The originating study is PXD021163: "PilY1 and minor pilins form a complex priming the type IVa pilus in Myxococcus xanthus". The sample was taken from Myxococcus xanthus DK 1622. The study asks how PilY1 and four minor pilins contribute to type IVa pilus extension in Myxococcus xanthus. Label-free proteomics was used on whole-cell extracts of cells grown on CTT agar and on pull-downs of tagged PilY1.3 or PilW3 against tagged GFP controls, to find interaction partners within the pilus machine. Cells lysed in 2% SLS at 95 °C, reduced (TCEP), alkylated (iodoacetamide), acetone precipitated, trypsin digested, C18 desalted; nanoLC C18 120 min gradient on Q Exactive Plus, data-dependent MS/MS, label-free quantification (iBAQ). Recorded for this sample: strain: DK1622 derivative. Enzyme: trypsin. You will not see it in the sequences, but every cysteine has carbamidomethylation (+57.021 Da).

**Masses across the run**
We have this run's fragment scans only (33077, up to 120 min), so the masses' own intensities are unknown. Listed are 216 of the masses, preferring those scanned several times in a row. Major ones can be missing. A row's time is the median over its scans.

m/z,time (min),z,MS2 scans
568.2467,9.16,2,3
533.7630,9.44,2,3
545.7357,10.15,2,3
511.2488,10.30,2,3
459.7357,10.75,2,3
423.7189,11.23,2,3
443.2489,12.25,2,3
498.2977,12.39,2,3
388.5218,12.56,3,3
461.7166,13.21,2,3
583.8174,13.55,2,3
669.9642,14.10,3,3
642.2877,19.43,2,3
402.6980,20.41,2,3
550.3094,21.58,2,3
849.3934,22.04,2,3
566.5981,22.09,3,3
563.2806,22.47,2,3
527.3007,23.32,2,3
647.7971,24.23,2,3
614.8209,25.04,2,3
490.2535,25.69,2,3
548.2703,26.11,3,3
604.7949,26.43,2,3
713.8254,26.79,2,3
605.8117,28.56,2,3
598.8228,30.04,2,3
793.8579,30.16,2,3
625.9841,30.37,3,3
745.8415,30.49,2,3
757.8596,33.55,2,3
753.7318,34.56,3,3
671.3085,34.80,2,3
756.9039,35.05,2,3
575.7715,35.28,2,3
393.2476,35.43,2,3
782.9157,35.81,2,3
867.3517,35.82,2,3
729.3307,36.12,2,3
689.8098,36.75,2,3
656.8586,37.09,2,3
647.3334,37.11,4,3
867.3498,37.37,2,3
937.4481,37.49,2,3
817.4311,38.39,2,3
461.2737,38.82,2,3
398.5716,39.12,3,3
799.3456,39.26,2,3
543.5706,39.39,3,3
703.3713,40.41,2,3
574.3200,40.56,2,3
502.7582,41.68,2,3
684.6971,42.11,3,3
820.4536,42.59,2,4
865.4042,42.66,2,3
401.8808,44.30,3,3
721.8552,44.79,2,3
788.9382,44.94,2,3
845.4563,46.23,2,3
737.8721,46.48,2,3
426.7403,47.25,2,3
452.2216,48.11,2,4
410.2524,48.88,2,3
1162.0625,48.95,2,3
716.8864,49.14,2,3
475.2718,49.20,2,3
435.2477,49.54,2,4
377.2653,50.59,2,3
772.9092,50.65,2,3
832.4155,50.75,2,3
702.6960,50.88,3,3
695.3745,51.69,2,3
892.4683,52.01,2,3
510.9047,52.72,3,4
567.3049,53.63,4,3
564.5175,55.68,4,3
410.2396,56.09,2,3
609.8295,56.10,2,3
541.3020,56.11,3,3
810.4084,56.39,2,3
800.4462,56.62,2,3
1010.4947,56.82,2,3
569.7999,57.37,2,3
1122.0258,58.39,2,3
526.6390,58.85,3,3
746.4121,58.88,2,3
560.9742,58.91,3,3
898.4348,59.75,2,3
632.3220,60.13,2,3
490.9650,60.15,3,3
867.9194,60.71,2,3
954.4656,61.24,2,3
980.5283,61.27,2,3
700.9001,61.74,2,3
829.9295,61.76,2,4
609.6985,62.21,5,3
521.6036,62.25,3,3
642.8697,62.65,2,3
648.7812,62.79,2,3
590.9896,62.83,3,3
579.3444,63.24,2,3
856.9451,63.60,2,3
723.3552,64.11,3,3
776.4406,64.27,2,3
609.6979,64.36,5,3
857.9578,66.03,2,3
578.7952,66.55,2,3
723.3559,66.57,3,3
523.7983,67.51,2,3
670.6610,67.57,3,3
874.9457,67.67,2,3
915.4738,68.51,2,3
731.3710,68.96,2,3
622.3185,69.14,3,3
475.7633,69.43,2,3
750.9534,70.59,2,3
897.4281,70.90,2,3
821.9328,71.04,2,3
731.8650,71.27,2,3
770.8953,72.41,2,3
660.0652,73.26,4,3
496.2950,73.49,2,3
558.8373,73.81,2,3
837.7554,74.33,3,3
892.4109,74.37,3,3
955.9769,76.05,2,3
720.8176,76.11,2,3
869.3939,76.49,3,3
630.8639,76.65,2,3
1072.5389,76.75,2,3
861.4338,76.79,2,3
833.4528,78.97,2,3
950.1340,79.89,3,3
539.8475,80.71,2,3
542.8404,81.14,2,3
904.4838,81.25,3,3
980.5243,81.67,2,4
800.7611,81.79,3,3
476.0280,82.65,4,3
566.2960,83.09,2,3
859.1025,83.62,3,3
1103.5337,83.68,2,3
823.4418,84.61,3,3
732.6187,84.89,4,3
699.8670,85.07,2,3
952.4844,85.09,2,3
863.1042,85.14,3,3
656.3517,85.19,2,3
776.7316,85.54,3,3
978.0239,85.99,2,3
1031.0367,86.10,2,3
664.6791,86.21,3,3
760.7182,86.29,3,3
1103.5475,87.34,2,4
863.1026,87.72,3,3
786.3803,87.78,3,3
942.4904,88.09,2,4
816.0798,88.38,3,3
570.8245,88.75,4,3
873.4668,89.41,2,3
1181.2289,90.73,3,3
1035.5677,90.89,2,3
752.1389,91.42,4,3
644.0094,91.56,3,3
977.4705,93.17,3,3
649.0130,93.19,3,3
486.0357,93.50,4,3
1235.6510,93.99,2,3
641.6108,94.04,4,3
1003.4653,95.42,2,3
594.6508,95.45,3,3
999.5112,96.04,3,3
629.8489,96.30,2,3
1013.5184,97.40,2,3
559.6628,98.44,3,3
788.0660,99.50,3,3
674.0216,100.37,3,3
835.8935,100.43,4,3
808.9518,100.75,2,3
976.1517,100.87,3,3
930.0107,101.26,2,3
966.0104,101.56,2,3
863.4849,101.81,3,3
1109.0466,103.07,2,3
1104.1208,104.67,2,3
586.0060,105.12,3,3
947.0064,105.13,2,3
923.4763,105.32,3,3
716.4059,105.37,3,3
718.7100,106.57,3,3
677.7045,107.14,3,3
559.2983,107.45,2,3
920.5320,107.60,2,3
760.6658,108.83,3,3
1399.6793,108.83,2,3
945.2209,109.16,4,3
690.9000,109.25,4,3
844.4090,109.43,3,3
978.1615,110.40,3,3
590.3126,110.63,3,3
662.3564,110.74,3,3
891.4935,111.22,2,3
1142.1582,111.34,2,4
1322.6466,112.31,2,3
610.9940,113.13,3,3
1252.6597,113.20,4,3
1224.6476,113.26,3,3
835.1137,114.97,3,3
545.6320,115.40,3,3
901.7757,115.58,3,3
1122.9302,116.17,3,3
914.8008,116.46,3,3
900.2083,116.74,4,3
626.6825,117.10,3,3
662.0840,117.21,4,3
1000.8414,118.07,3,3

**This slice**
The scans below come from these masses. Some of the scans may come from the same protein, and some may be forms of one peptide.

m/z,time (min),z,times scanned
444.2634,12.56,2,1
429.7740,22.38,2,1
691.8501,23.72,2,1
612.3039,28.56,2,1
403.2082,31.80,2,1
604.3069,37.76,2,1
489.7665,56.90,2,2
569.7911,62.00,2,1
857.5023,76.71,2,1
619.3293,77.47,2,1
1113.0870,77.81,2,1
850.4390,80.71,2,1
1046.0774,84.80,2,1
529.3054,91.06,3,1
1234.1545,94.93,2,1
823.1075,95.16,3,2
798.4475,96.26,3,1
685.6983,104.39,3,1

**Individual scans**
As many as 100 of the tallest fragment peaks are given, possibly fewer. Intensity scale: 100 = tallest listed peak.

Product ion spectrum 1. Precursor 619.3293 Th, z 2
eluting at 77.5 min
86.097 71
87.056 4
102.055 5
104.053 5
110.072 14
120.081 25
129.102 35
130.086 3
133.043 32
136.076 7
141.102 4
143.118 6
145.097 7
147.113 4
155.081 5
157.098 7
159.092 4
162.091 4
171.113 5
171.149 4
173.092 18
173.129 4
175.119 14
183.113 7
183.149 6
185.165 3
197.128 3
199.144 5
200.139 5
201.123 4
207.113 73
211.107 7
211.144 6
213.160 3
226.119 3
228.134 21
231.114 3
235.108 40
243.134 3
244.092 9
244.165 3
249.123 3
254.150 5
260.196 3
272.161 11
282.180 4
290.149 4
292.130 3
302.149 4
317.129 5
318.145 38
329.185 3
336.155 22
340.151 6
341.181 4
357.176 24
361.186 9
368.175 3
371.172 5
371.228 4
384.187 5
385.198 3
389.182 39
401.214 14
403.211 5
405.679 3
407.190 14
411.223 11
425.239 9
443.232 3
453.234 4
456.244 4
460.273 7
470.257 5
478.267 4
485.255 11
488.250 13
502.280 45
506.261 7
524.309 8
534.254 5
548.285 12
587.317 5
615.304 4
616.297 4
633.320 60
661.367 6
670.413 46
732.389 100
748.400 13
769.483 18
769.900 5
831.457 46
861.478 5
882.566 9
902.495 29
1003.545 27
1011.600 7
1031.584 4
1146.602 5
Best match: SFTAVVMPMRV
How sure: 90%
Competing matches: none
Ions assigned: y6 732.389; a2 207.113; y5 633.320; y7 831.457; y4 502.280; b2 235.108; b4-18 389.182; b3-18 318.145; y8 902.495; y9 1003.545; F immonium 120.081; b3 336.155; internal TA 173.092; b4 407.190; b5-18 488.250; internal TAV 272.161; y4-17 485.255; b5 506.261; internal TA-28 145.097; internal AV-28 143.118; internal TA-18 155.081; internal VV 199.144; internal TAV-18 254.150; internal AV 171.113; M immonium 104.053; b6-18 587.317; internal VV-28 171.149; a5 478.267; y5-17 616.297; internal TAVV 371.228; internal VM 231.114; internal FT 249.123
Probably co-isolated: LNELVPLAELK, 2+, precursor 619.87. Ions: y1 147.113; b2 228.134; y2 260.196; b3 357.176; y4 460.273; y6 670.413; y7 769.483; y8 882.566

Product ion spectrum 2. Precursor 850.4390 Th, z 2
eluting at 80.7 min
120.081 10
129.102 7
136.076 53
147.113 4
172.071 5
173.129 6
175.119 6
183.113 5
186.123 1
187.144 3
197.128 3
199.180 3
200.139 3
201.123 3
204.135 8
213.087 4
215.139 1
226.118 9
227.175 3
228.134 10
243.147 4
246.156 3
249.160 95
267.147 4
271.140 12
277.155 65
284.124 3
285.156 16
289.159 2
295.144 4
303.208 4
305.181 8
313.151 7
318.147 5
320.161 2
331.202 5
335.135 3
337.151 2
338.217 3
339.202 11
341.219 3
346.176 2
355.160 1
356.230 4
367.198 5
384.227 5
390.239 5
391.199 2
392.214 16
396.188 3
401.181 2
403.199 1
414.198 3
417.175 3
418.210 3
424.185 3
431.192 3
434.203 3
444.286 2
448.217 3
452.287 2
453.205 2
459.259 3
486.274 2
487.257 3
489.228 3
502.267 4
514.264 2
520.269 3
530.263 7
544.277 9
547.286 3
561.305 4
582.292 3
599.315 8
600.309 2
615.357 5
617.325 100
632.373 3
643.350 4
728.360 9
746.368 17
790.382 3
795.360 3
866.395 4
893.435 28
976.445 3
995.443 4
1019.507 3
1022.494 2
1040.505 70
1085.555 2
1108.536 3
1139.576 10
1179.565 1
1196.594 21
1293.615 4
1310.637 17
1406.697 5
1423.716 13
Best match: YILNGVFFEPQSTGK
How sure: 99%
Competing matches: none
Ions assigned: y6 617.325; a2 249.160; y9 1040.505; b2 277.155; Y immonium 136.076; y8 893.435; y11 1196.594; y7 746.368; y12 1310.637; internal LNG 285.156; y4 392.214; y13 1423.716; internal NGV 271.140; internal LN 228.134; F immonium 120.081; y10 1139.576; internal PQ 226.118; y7-18 728.360; b5-17 544.277; y3 305.181; y6-18 599.315; y2 204.135; y1-18 129.102; internal PQS 313.151; b3 390.239; y13-17 1406.697; internal NG 172.071; internal LNGV 384.227; b5 561.305; internal FF-28 267.147; y12-17 1293.615; internal FF 295.144; y1 147.113; b6-17 643.350; internal LN-28 200.139; internal PQST 414.198; internal IL 227.175; b4-17 487.257; internal NGVF 418.210; internal ILN 341.219; y5 520.269; internal FFE 424.185; internal IL-28 199.180; y9-18 1022.494; internal EPQ-18 337.151; b4-18 486.274; y2-18 186.123; internal EPQ 355.160; y11-17 1179.565

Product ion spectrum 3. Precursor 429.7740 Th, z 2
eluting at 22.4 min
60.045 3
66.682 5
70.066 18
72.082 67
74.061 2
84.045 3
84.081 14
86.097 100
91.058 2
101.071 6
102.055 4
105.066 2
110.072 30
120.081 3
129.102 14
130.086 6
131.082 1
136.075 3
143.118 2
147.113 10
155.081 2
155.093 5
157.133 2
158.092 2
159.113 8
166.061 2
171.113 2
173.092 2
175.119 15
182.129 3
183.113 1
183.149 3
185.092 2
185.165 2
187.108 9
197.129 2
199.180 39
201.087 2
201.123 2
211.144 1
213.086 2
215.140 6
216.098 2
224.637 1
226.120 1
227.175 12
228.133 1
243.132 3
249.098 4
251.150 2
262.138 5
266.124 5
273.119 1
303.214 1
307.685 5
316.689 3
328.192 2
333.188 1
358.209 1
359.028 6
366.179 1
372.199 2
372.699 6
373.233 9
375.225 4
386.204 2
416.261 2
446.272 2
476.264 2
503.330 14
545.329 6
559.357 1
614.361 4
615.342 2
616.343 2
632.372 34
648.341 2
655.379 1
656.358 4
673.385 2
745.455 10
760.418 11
Best match: LLESLKR
How sure: 95%
Competing matches: none
Ions assigned: L/I immonium 86.097; a2 199.180; y5 632.372; y1 175.119; y4 503.330; K-17 immonium 84.081; b2 227.175; y6 745.455; y6(2+) 373.233; internal LE-28 215.140; y5-18(2+) 307.685; E immonium 102.055; y5-18 614.361; internal LE 243.132; E-18 immonium 84.045; S immonium 60.045; y5(2+) 316.689; y5-17 615.342; internal SL 201.123; y1-17 158.092; internal SL-18 183.113; y2 303.214
Probably co-isolated: VSQGLLDK, 2+, precursor 430.25. Ions: y1 147.113; b2 187.108; y2 262.138; y3 375.225; y5 545.329; y6 673.385; y7 760.418

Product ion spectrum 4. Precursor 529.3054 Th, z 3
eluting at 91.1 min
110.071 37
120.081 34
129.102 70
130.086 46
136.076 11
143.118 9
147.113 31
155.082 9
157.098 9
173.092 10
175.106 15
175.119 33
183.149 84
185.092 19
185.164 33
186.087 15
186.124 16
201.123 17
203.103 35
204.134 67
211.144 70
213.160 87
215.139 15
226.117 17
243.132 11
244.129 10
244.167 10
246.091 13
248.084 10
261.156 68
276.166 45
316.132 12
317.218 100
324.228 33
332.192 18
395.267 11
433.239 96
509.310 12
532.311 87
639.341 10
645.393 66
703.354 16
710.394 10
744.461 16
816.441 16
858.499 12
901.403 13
Best match: TTMPILANVLVTANK
How sure: 99%
Competing matches: none
Ions assigned: y4 433.239; y5 532.311; y1-18 129.102; y2 261.156; y6 645.393; y1-17 130.086; b2 203.103; internal PIL 324.228; y1 147.113; b2-18 185.092; y3 332.192; y7 744.461; a2 175.106; y8 858.499; b3-18 316.132; internal PILAN 509.310; internal PILA 395.267; b7-18 710.394; y2-17 244.129

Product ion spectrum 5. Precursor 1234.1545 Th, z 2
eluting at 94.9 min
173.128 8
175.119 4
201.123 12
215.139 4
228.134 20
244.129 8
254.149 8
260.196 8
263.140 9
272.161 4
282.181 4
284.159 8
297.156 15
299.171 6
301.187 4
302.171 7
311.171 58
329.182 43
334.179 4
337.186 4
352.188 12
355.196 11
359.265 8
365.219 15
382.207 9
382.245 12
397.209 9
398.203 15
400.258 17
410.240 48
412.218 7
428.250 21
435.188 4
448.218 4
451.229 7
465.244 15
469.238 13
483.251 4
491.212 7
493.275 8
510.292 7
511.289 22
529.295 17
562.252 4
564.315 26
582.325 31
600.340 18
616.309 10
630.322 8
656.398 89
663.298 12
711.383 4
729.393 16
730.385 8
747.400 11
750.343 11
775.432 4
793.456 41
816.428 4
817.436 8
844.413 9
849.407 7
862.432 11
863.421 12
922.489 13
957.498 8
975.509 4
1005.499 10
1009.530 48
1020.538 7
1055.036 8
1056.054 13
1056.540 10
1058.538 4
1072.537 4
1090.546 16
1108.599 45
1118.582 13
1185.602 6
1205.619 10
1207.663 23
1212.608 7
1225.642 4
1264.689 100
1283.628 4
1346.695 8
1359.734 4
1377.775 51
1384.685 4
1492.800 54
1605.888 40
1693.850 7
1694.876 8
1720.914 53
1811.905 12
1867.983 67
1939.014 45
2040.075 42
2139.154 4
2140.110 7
Best match: GGITVTAFDLDIGVVSEHPAEVIK
How sure: 99%
Competing matches: none
Ions assigned: y12 1264.689; y6 656.398; y17 1867.983; b4-18 311.171; y14 1492.800; y16 1720.914; y13 1377.775; y9 1009.530; b5-18 410.240; y10 1108.599; y18 1939.014; b4 329.182; y19 2040.075; y7 793.456; y15 1605.888; b7-18 582.325; y11 1207.663; b6-18 511.289; b5 428.250; b3 228.134; b7 600.340; b6 529.295; a5 400.258; b11 1090.546; b8-18 729.393; y8 922.489; internal TV 201.123; b18 1811.905; b9 862.432; b8 747.400; internal PAEV 397.209; b9-18 844.413; internal GIT-18 254.149; internal TV-28 173.128; internal TVT-18 284.159; y3 359.265; y2 260.196; b10-18 957.498; b21(2+) 1055.036; internal TVT 302.171; internal PAEVI 510.292; internal FDLD 491.212; y19(2+) 1020.538; b12-18 1185.602; internal IT 215.139; b11-18 1072.537; b10 975.509; a4 301.187; y20 2139.154; p-17(2+) 1225.642; internal GIT 272.161; internal TAFD 435.188

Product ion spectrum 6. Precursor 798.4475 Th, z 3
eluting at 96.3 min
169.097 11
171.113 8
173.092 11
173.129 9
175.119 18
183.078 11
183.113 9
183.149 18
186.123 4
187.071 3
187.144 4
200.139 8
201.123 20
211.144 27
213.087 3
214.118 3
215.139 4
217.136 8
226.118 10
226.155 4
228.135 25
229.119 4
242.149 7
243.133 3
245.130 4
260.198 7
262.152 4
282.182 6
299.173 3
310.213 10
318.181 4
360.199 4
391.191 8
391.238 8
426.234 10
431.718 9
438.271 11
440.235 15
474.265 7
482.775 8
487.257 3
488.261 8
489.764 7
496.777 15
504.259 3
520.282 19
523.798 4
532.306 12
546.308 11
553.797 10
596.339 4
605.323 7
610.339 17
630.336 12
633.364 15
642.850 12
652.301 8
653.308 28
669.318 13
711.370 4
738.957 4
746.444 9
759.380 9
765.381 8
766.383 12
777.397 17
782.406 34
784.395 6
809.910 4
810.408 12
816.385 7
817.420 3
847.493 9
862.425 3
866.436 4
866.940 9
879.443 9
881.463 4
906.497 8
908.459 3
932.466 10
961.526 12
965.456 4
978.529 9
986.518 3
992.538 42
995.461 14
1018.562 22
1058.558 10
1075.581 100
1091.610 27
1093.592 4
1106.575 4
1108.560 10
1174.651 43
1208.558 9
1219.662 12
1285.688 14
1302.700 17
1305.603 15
Best match: LPKEENAPLVQVGGNTLLEMIK
How sure: 90%
Competing matches: none
Ions assigned: y10 1075.581; y11 1174.651; b9 992.538; b7 782.406; b2 211.144; b10 1091.610; internal VQ 228.135; y9 1018.562; y4 520.282; a2 183.149; b11(2+) 610.339; y12 1302.700; b9(2+) 496.777; b8(2+) 440.235; y5 633.364; y12-17 1285.688; internal PKEENA 669.318; b11 1219.662; y8 961.526; y12-18(2+) 642.850; b10(2+) 546.308; internal AP 169.097; internal PLVQ 438.271; internal PLV 310.213; y10-17 1058.558; y6 746.444; b8-17(2+) 431.718; y7 847.493; b8 879.443; internal VQ-28 200.139; b9-17(2+) 488.261; y3 391.238; b7-17 765.381; internal MI-28 217.136; y2 260.198; internal APL 282.182; b6 711.370; internal TL 215.139; internal MI 245.130; internal TL-28 187.144; internal PK 226.155; internal LLEM 487.257; b8-17 862.425; internal LE 243.133; internal VGG 214.118

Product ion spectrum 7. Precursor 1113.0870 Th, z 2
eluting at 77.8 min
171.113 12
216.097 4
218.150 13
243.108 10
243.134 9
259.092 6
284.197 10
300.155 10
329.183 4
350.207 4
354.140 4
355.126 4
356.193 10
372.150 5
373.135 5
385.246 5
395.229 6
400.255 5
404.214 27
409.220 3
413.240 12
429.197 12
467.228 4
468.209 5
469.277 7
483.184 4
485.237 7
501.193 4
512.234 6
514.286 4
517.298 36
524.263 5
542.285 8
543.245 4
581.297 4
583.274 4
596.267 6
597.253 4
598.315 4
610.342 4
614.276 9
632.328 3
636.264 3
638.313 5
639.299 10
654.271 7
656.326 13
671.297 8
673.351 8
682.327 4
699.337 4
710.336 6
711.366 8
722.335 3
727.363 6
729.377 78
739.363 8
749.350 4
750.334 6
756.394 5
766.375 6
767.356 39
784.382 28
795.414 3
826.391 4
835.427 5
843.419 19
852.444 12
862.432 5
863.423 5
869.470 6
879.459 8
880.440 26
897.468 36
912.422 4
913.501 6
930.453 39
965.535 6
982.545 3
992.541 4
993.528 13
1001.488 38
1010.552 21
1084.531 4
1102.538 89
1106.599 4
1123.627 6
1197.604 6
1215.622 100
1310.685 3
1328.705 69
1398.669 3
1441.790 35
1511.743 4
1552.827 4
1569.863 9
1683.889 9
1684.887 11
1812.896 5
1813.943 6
Best match: IGLEENQLIITASNPDLGEAK
How sure: 99%
Competing matches: none
Ions assigned: y12 1215.622; y11 1102.538; y7 729.377; y13 1328.705; y9 930.453; b7-17 767.356; y10 1001.488; b8 897.468; y5 517.298; y14 1441.790; b7 784.382; y4 404.214; b8-17 880.440; b9 1010.552; y8 843.419; b6 656.326; b9-17 993.528; y2 218.150; internal GLEE 429.197; b2 171.113; b4 413.240; y16 13C 1684.887; b3 284.197; internal GLE 300.155; internal NQ 243.108; internal NQL 356.193; b6-17 639.299; y16 1683.889; internal LE 243.134; b8-18 879.459; y7-18 711.366; b5 542.285; internal ENQL 485.237; internal NQLI 469.277; b10 1123.627; internal PDLGE 512.234; y12-18 1197.604; b7-18 766.375; a8 869.470; b4-18 395.229; internal EE 259.092; a4 385.246; a7 756.394; internal EEN 373.135; b6-18 638.313; internal ENQ 372.150; internal EEN-18 355.126; internal EENQ 501.193; y15-17 1552.827; y11-18 1084.531; y8-17 826.391; y3-18 329.183; internal PDLGEA 583.274; a5 514.286; internal ENQ-18 354.140; b9-18 992.541; b10-17 1106.599; y6 632.328; y13-18 1310.685

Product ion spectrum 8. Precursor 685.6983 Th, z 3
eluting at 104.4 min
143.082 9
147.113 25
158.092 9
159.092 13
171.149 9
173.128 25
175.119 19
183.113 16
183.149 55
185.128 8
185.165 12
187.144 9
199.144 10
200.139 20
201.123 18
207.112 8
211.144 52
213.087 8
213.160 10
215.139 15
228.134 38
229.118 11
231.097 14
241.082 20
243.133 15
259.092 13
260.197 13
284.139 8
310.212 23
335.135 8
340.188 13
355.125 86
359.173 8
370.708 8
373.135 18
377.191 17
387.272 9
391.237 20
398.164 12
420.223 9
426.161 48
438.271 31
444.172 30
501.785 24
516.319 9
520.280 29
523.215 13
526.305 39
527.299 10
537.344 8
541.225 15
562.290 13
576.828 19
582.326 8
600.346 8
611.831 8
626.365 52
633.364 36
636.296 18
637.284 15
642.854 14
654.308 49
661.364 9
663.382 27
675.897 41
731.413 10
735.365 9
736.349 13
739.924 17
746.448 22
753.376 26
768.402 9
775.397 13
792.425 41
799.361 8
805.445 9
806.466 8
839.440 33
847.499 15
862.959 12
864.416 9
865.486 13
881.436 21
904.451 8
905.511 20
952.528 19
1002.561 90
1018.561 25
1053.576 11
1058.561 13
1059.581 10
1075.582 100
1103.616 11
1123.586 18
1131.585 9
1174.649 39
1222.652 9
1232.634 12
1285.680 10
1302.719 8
Relative to scan 6, the neutral mass is about 338.25 Da lighter. The peaks in common include that scan's y4, y5, y6, y7, y9, y10, y11 and y12. Shifted by that mass: that scan's b10 to 753.376 (b7 here).
Best match: EENAPLVQVGGNTLLEMIK
How sure: 99%
Competing matches: none
Ions assigned: y10 1075.582; b3-18 355.125; b6 654.308; b4-18 426.161; y11 1174.649; y5 633.364; internal PLVQ 438.271; b4 444.172; y4 520.280; b7 753.376; y1 147.113; y9 1018.561; internal PLV 310.212; y6 746.448; b8 881.436; b2-18 241.082; y3 391.237; b6-18 636.296; b3 373.135; b6-17 637.284; y7 847.499; b5 541.225; y12-18(2+) 642.854; a2 231.097; b5-18 523.215; b7-17 736.349; b2 259.092; y2 260.197; y10-17 1058.561; y12-17 1285.680; b7-18 735.365; b8-17 864.416; internal PLVQV 537.344; y15(2+) 806.466; y12 1302.719

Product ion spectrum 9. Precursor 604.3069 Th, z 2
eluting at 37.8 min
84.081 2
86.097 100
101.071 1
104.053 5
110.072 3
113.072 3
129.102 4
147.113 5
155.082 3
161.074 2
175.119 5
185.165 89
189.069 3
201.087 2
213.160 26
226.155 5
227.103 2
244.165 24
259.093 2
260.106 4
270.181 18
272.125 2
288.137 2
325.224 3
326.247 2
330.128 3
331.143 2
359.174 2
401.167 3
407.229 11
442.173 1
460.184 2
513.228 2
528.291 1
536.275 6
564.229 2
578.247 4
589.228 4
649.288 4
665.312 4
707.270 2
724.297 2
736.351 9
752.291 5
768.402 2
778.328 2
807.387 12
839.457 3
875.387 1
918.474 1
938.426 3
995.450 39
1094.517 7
Best match: IVGMAAEEYPK
How sure: 99%
Competing matches: none
Ions assigned: L/I immonium 86.097; a2 185.165; y9 995.450; b2 213.160; y2 244.165; b3 270.181; y7 807.387; y3 407.229; y6 736.351; y10 1094.517; y4 536.275; M immonium 104.053; y1 147.113; y2-18 226.155; y1-18 129.102; internal GMA 260.106; y5 665.312; internal AEE 330.128; internal AAEE 401.167; y8 938.426; internal GM 189.069; K-17 immonium 84.081; internal AE 201.087; internal EE 259.093; internal VGMA 359.174; internal VGM 288.137; internal GMAA 331.143; internal GM-28 161.074; internal AAE 272.125

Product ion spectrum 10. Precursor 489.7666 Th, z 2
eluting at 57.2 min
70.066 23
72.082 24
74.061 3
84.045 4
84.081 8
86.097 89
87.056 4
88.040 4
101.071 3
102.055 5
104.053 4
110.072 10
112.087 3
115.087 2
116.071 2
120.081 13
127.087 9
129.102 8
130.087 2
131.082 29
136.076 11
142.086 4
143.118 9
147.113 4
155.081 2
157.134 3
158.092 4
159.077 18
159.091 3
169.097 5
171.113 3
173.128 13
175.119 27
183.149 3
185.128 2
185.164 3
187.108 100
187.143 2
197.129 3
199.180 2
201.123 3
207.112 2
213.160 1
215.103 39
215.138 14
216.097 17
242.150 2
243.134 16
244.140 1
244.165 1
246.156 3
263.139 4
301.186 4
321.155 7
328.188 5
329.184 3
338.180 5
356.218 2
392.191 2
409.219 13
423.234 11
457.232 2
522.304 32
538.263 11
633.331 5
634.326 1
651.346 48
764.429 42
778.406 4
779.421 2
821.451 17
Best match: DVLELAYR
How sure: 99%
Competing matches: none
Ions assigned: a2 187.108; L/I immonium 86.097; y5 651.346; y6 764.429; b2 215.103; y4 522.304; y1 175.119; V immonium 72.082; internal LE 243.134; internal LE-28 215.138; y3 409.219; Y immonium 136.076; y2-17 321.155; y2 338.180; y5-18 633.331; b3 328.188; E immonium 102.055; y1-17 158.092; E-18 immonium 84.045; a1 88.040; R-17 immonium 112.087; internal VL-28 185.164; internal LA-28 157.134; internal LEL 356.218; y3-17 392.191; b4 457.232; internal LA 185.128; internal VL 213.160

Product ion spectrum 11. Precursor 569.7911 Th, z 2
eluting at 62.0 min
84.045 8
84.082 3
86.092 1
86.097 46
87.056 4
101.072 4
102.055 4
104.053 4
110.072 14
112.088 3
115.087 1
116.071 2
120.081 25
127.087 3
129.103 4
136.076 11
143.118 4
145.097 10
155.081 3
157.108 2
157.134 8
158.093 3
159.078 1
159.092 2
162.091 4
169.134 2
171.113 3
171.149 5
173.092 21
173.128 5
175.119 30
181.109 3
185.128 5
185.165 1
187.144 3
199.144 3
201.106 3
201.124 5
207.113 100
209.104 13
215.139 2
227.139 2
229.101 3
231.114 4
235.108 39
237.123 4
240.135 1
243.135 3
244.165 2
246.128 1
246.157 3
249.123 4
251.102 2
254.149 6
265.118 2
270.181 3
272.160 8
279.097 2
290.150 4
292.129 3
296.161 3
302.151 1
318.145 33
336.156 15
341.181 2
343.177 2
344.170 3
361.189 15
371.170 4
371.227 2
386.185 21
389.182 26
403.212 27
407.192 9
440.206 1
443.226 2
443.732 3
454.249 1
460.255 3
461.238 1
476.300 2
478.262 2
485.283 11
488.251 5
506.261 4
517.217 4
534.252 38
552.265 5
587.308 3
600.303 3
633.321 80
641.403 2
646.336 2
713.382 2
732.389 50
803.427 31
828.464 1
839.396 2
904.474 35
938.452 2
Relative to scan 1, this peptide measures about 99.08 Da lighter. Shared peaks include that scan's b2, b3, b4 and b5. Shifted by that mass: that scan's y4 to 403.212 (y3 here), y5 to 534.252 (y4 here), y6 to 633.321 (y5 here), y7 to 732.389 (y6 here), y8 to 803.427 (y7 here).
Best match: SFTAVVMPMR
How sure: 99%
Competing matches: none
Ions assigned: a2 207.113; y5 633.321; y6 732.389; b2 235.108; y4 534.252; y8 904.474; b3-18 318.145; y7 803.427; y1 175.119; y3 403.212; b4-18 389.182; F immonium 120.081; y3-17 386.185; internal TA 173.092; b3 336.156; internal TA-28 145.097; b4 407.192; internal TAV 272.160; internal TAV-18 254.149; b5-18 488.251; internal VV-28 171.149; internal AV-28 143.118; internal FT 249.123; internal FT-18 231.114; b5 506.261; M immonium 104.053; internal VV 199.144; internal TA-18 155.081; R-17 immonium 112.088; internal MP-28 201.106; internal AV 171.113; y1-17 158.093; internal MP 229.101; y8-18(2+) 443.732; internal AVV 270.181; internal TAVV 371.227; y1-18 157.108

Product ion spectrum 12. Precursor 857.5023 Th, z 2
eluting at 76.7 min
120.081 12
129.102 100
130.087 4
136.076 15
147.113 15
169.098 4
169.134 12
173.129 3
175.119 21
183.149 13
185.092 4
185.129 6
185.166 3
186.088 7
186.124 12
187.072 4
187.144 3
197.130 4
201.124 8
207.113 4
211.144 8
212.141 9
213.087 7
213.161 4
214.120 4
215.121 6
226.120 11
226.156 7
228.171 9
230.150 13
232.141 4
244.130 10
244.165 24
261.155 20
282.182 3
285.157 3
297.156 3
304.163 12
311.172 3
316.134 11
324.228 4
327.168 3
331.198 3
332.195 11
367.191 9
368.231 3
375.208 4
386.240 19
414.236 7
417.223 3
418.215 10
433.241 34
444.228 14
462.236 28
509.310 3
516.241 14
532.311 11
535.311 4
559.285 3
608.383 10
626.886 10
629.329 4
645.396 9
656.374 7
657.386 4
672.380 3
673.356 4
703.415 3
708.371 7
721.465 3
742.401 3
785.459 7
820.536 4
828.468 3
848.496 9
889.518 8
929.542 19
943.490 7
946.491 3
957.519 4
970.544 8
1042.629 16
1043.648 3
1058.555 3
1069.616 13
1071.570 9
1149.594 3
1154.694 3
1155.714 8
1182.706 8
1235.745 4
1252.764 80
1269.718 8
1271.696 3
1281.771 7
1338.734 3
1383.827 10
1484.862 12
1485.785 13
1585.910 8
Relative to scan 4, this peptide measures about 128.10 Da heavier. The peaks in common include scan 4's y1, y2, y3, y4, y5 and y6. Moved by the same mass: scan 4's b2 to 331.198 (b3 here).
Best match: KTTMPILANVLVTANK
How sure: 99%
Competing matches: none
Ions assigned: y1-18 129.102; y12 1252.764; y4 433.241; b4 462.236; y2 261.155; y9 929.542; y10 1042.629; y1 147.113; b4-18 444.228; internal PI-28 183.149; b10 1069.616; b2 230.150; internal NV-28 186.124; y14 1484.862; y3 332.195; y5 532.311; y2-17 244.130; internal PILANV 608.383; y12(2+) 626.886; y13 1383.827; y6 645.396; b2-18 212.141; p-18(2+) 848.496; internal PI 211.144; internal VT 201.124; y15 1585.910; b11 1182.706; b9 970.544; y11 1155.714; b12 1281.771; b7 785.459; internal AN 186.088; internal LA 185.129; b10(2+) 535.311; internal NV 214.120; y1-17 130.087; internal PIL 324.228; y12-17 1235.745; internal VL 213.161; b3 331.198; internal VT-28 173.129; internal VL-28 185.166; a11 1154.694; internal ANV 285.157; internal PILAN 509.310; b6 672.380; b5 559.285

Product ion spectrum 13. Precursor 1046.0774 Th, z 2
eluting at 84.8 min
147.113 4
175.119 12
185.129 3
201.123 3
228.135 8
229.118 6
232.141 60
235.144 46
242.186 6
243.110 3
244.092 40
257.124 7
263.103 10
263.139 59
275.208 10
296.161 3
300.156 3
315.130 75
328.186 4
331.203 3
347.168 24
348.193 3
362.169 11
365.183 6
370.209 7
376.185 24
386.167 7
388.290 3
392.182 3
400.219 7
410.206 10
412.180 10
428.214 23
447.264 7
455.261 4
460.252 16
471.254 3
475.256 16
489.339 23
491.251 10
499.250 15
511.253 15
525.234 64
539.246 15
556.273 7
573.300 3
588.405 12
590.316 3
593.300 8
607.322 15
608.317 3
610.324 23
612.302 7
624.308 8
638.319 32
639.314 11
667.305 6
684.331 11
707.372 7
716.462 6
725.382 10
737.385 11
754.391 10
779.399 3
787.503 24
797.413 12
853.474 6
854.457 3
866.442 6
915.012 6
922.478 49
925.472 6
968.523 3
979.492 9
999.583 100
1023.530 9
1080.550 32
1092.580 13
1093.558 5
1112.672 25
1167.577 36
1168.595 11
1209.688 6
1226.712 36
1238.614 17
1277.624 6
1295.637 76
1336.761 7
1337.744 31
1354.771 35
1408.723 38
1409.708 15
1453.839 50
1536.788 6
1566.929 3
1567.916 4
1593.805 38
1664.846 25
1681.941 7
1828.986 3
Best match: YVFDIVQNLPDAQVTLKK
How sure: 99%
Competing matches: none
Ions assigned: y9 999.583; internal DAQ 315.130; b4 525.234; b2 263.139; y13 1453.839; a2 235.144; y11 1226.712; y12 1354.771; b5 638.319; y12-17 1337.744; y10 1112.672; y7 787.503; internal FDI 376.185; a5 610.324; y4 489.339; internal VFDI 475.256; internal PDAQV 511.253; b9 1092.580; y5 588.405; internal VFD 362.169; b6 737.385; b3 410.206; internal PDAQ 412.180; y2 275.208; b8 979.492; internal PDAQVT 612.302; y15 1681.941; y12-18 1336.761; internal AQVT 400.219; y6 716.462; y11-17 1209.688; y16(2+) 915.012; y1 147.113; internal IVQN 455.261; internal DIV 328.186; y14 1566.929; y3 388.290

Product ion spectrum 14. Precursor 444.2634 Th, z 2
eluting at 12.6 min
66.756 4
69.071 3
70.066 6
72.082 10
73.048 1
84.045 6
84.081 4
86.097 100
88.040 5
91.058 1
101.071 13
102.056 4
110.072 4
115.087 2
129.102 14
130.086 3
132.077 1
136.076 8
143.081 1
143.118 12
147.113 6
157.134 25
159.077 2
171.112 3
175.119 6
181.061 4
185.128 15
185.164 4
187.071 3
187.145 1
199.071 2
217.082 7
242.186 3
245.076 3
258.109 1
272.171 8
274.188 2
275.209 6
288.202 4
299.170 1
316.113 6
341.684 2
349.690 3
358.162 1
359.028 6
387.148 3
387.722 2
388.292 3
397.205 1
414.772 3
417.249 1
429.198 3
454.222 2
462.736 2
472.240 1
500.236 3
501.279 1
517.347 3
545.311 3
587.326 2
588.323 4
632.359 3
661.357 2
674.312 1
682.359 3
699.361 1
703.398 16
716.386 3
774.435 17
Best match: IAADELKK
How sure: 99%
Competing matches: none
Ions assigned: L/I immonium 86.097; a2 157.134; y7 774.435; y6 703.398; b2 185.128; y1-18 129.102; internal DE-28 217.082; y2 275.209; internal ADE 316.113; E-18 immonium 84.045; y1 147.113; D immonium 88.040; K-17 immonium 84.081; E immonium 102.056; y5 632.359; internal DE 245.076; y1-17 130.086; internal AADE 387.148; internal ADEL 429.198; b5 500.236; y3 388.292; internal LK 242.186; internal AD 187.071; internal AD-28 159.077; internal AA-28 115.087; y7(2+) 387.722; internal AA 143.081; a5 472.240; internal AAD 258.109; internal DEL 358.162

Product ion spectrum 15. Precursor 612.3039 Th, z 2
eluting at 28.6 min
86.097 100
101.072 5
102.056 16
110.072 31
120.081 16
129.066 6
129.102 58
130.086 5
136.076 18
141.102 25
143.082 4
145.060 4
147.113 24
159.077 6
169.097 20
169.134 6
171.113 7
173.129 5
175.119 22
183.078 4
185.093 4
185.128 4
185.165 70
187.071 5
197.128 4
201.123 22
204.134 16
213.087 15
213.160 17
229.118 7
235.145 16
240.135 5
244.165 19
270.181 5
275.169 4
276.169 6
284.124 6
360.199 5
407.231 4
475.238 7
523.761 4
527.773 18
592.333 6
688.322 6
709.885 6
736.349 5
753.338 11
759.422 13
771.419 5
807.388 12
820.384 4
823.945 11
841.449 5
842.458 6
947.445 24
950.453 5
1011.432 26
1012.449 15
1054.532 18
Compared with scan 9, this peptide measures about 15.99 Da heavier. Recurring here: that scan's b2, b3, y1, y2, y3, y6 and y7.
Best match: IVGM[Oxidation]AAEEYPK
How sure: 99%
Competing matches: none
Ions assigned: L/I immonium 86.097; a2 185.165; y1-18 129.102; y9-64 947.445; y1 147.113; y2 244.165; Y immonium 136.076; b2 213.160; E immonium 102.056; y7 807.388; y1-17 130.086; b3 270.181; y6 736.349; y3 407.231

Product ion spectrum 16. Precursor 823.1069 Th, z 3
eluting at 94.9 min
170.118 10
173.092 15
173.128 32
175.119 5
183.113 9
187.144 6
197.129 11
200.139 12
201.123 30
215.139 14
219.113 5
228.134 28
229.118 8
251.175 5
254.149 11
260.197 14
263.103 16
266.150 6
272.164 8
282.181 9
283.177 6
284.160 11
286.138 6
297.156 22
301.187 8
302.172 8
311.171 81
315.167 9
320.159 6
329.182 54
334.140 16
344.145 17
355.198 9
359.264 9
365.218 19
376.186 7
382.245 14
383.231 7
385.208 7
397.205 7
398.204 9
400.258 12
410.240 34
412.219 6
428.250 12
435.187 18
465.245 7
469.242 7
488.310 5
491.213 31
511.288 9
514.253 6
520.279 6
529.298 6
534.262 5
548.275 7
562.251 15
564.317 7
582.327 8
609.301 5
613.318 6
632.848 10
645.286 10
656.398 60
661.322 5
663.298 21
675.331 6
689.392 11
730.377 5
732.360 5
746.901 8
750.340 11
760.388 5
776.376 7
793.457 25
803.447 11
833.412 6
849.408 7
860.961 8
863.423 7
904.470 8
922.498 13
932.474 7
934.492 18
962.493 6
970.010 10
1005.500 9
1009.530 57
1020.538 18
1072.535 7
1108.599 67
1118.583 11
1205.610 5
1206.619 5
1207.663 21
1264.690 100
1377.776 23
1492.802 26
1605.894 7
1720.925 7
Same neutral mass as scan 5, at another charge and at about the same time. Shared peaks include that scan's y10, y11, y12, y13, y14, y15, y16 and y19(2+).
Best match: GGITVTAFDLDIGVVSEHPAEVIK
How sure: 99%
Competing matches: none
Ions assigned: y12 1264.690; b4-18 311.171; y10 1108.599; y6 656.398; y9 1009.530; b4 329.182; b5-18 410.240; internal TV-28 173.128; internal FDLD 491.213; internal TV 201.123; b3 228.134; y14 1492.802; y7 793.457; y13 1377.776; y11 1207.663; internal TAFD 435.187; y19(2+) 1020.538; y17(2+) 934.492; internal DLD 344.145; internal FD 263.103; internal AFD 334.140; internal TA 173.092; y2 260.197; internal IT 215.139; y8 922.498; a5 400.258; b5 428.250; a3 200.139; internal TVT-18 284.160; internal IT-18 197.129; y15(2+) 803.447; y13(2+) 689.392; y18(2+) 970.010; y12(2+) 632.848; b6-18 511.288; internal TV-18 183.113; y3 359.264; a4 301.187; y16(2+) 860.961; internal DL 229.118; y14(2+) 746.901; internal TVT 302.172; b7-18 582.327; internal PAEV 397.205; internal FDL 376.186; y15 1605.894; internal DIGV 385.208; y16 1720.925; b11-18 1072.535; b6 529.298; internal TAF 320.159; internal IT-28 187.144; internal DIG 286.138; internal AF 219.113; y4 488.310

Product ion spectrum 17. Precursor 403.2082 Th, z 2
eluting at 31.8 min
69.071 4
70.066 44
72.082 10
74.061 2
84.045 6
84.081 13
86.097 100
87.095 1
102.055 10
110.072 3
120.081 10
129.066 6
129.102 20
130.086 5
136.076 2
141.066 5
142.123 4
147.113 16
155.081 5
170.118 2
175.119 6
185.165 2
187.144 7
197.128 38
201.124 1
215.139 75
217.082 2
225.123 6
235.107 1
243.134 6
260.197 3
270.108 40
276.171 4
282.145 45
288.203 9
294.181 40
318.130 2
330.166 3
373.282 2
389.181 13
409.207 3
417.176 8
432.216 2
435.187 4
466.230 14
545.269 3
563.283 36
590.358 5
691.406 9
Best match: ELPGDFK
How sure: 99%
Competing matches: none
Ions assigned: L/I immonium 86.097; a2 215.139; y5(2+) 282.145; P immonium 70.066; internal PGD 270.108; y2 294.181; y5 563.283; y1-18 129.102; y1 147.113; y4 466.230; K-17 immonium 84.081; F immonium 120.081; a1 102.055; internal PGDF 417.176; E-18 immonium 84.045; b2-18 225.123; b2 243.134; y1-17 130.086; internal PG 155.081; y2-18 276.171; y3 409.207; y5-18 545.269

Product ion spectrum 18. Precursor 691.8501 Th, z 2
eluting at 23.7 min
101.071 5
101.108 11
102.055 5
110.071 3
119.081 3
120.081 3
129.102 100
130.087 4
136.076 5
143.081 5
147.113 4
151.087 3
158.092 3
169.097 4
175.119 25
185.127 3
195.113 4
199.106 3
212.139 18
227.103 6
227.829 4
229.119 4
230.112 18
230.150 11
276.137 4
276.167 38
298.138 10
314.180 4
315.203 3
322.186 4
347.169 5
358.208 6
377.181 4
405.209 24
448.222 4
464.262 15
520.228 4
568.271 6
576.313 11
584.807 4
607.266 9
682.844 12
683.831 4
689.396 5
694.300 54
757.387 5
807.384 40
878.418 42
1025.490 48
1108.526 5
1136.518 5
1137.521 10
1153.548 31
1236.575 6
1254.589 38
Best match: KTQFAISSDETR
How sure: 99%
Competing matches: none
Ions assigned: y6 694.300; y9 1025.490; y8 878.418; y7 807.384; y2 276.167; y11 1254.589; y10 1153.548; y1 175.119; y3 405.209; internal TQ 230.112; b2-18 212.139; p-18(2+) 682.844; b5 576.313; b2 230.150; a1 101.108; y5 607.266; y11-18 1236.575; y10-18(2+) 568.271; b3 358.208; b6 689.396; y10-17 1136.518; E immonium 102.055; internal QFA 347.169; Q immonium 101.071; internal TQFA 448.222; internal TQF 377.181; F immonium 120.081; y1-17 158.092; internal AI 185.127

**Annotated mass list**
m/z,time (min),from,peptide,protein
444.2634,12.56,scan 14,IAADELKK,dnaN
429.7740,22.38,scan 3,LLESLKR,dnaN
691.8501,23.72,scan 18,KTQFAISSDETR,dnaN
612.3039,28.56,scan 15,IVGM[Oxidation]AAEEYPK,dnaN
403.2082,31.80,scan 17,ELPGDFK,dnaN
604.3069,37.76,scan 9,IVGMAAEEYPK,dnaN
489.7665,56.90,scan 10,DVLELAYR,dnaN
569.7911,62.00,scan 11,SFTAVVMPMR,dnaN
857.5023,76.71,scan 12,KTTMPILANVLVTANK,dnaN
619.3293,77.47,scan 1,SFTAVVMPMRV,dnaN
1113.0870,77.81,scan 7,IGLEENQLIITASNPDLGEAK,dnaN
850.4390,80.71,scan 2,YILNGVFFEPQSTGK,dnaN
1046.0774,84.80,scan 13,YVFDIVQNLPDAQVTLKK,dnaN
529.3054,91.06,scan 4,TTMPILANVLVTANK,dnaN
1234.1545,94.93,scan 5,GGITVTAFDLDIGVVSEHPAEVIK,dnaN
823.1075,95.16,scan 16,GGITVTAFDLDIGVVSEHPAEVIK,dnaN
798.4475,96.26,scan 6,LPKEENAPLVQVGGNTLLEMIK,dnaN
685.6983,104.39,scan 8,EENAPLVQVGGNTLLEMIK,dnaN

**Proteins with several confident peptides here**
- Scans 1, 2, 3, 4, 5, 6, 7, 8, 9, 10, 11, 12, 13, 14, 15, 16, 17 and 18: 16 peptides of Beta sliding clamp (dnaN, Q1DFQ6). These scans cover residues 5-12, 24-63, 73-90, 107-166, 183-189, 265-271, 285-313 and 358-368 of its 368 residues.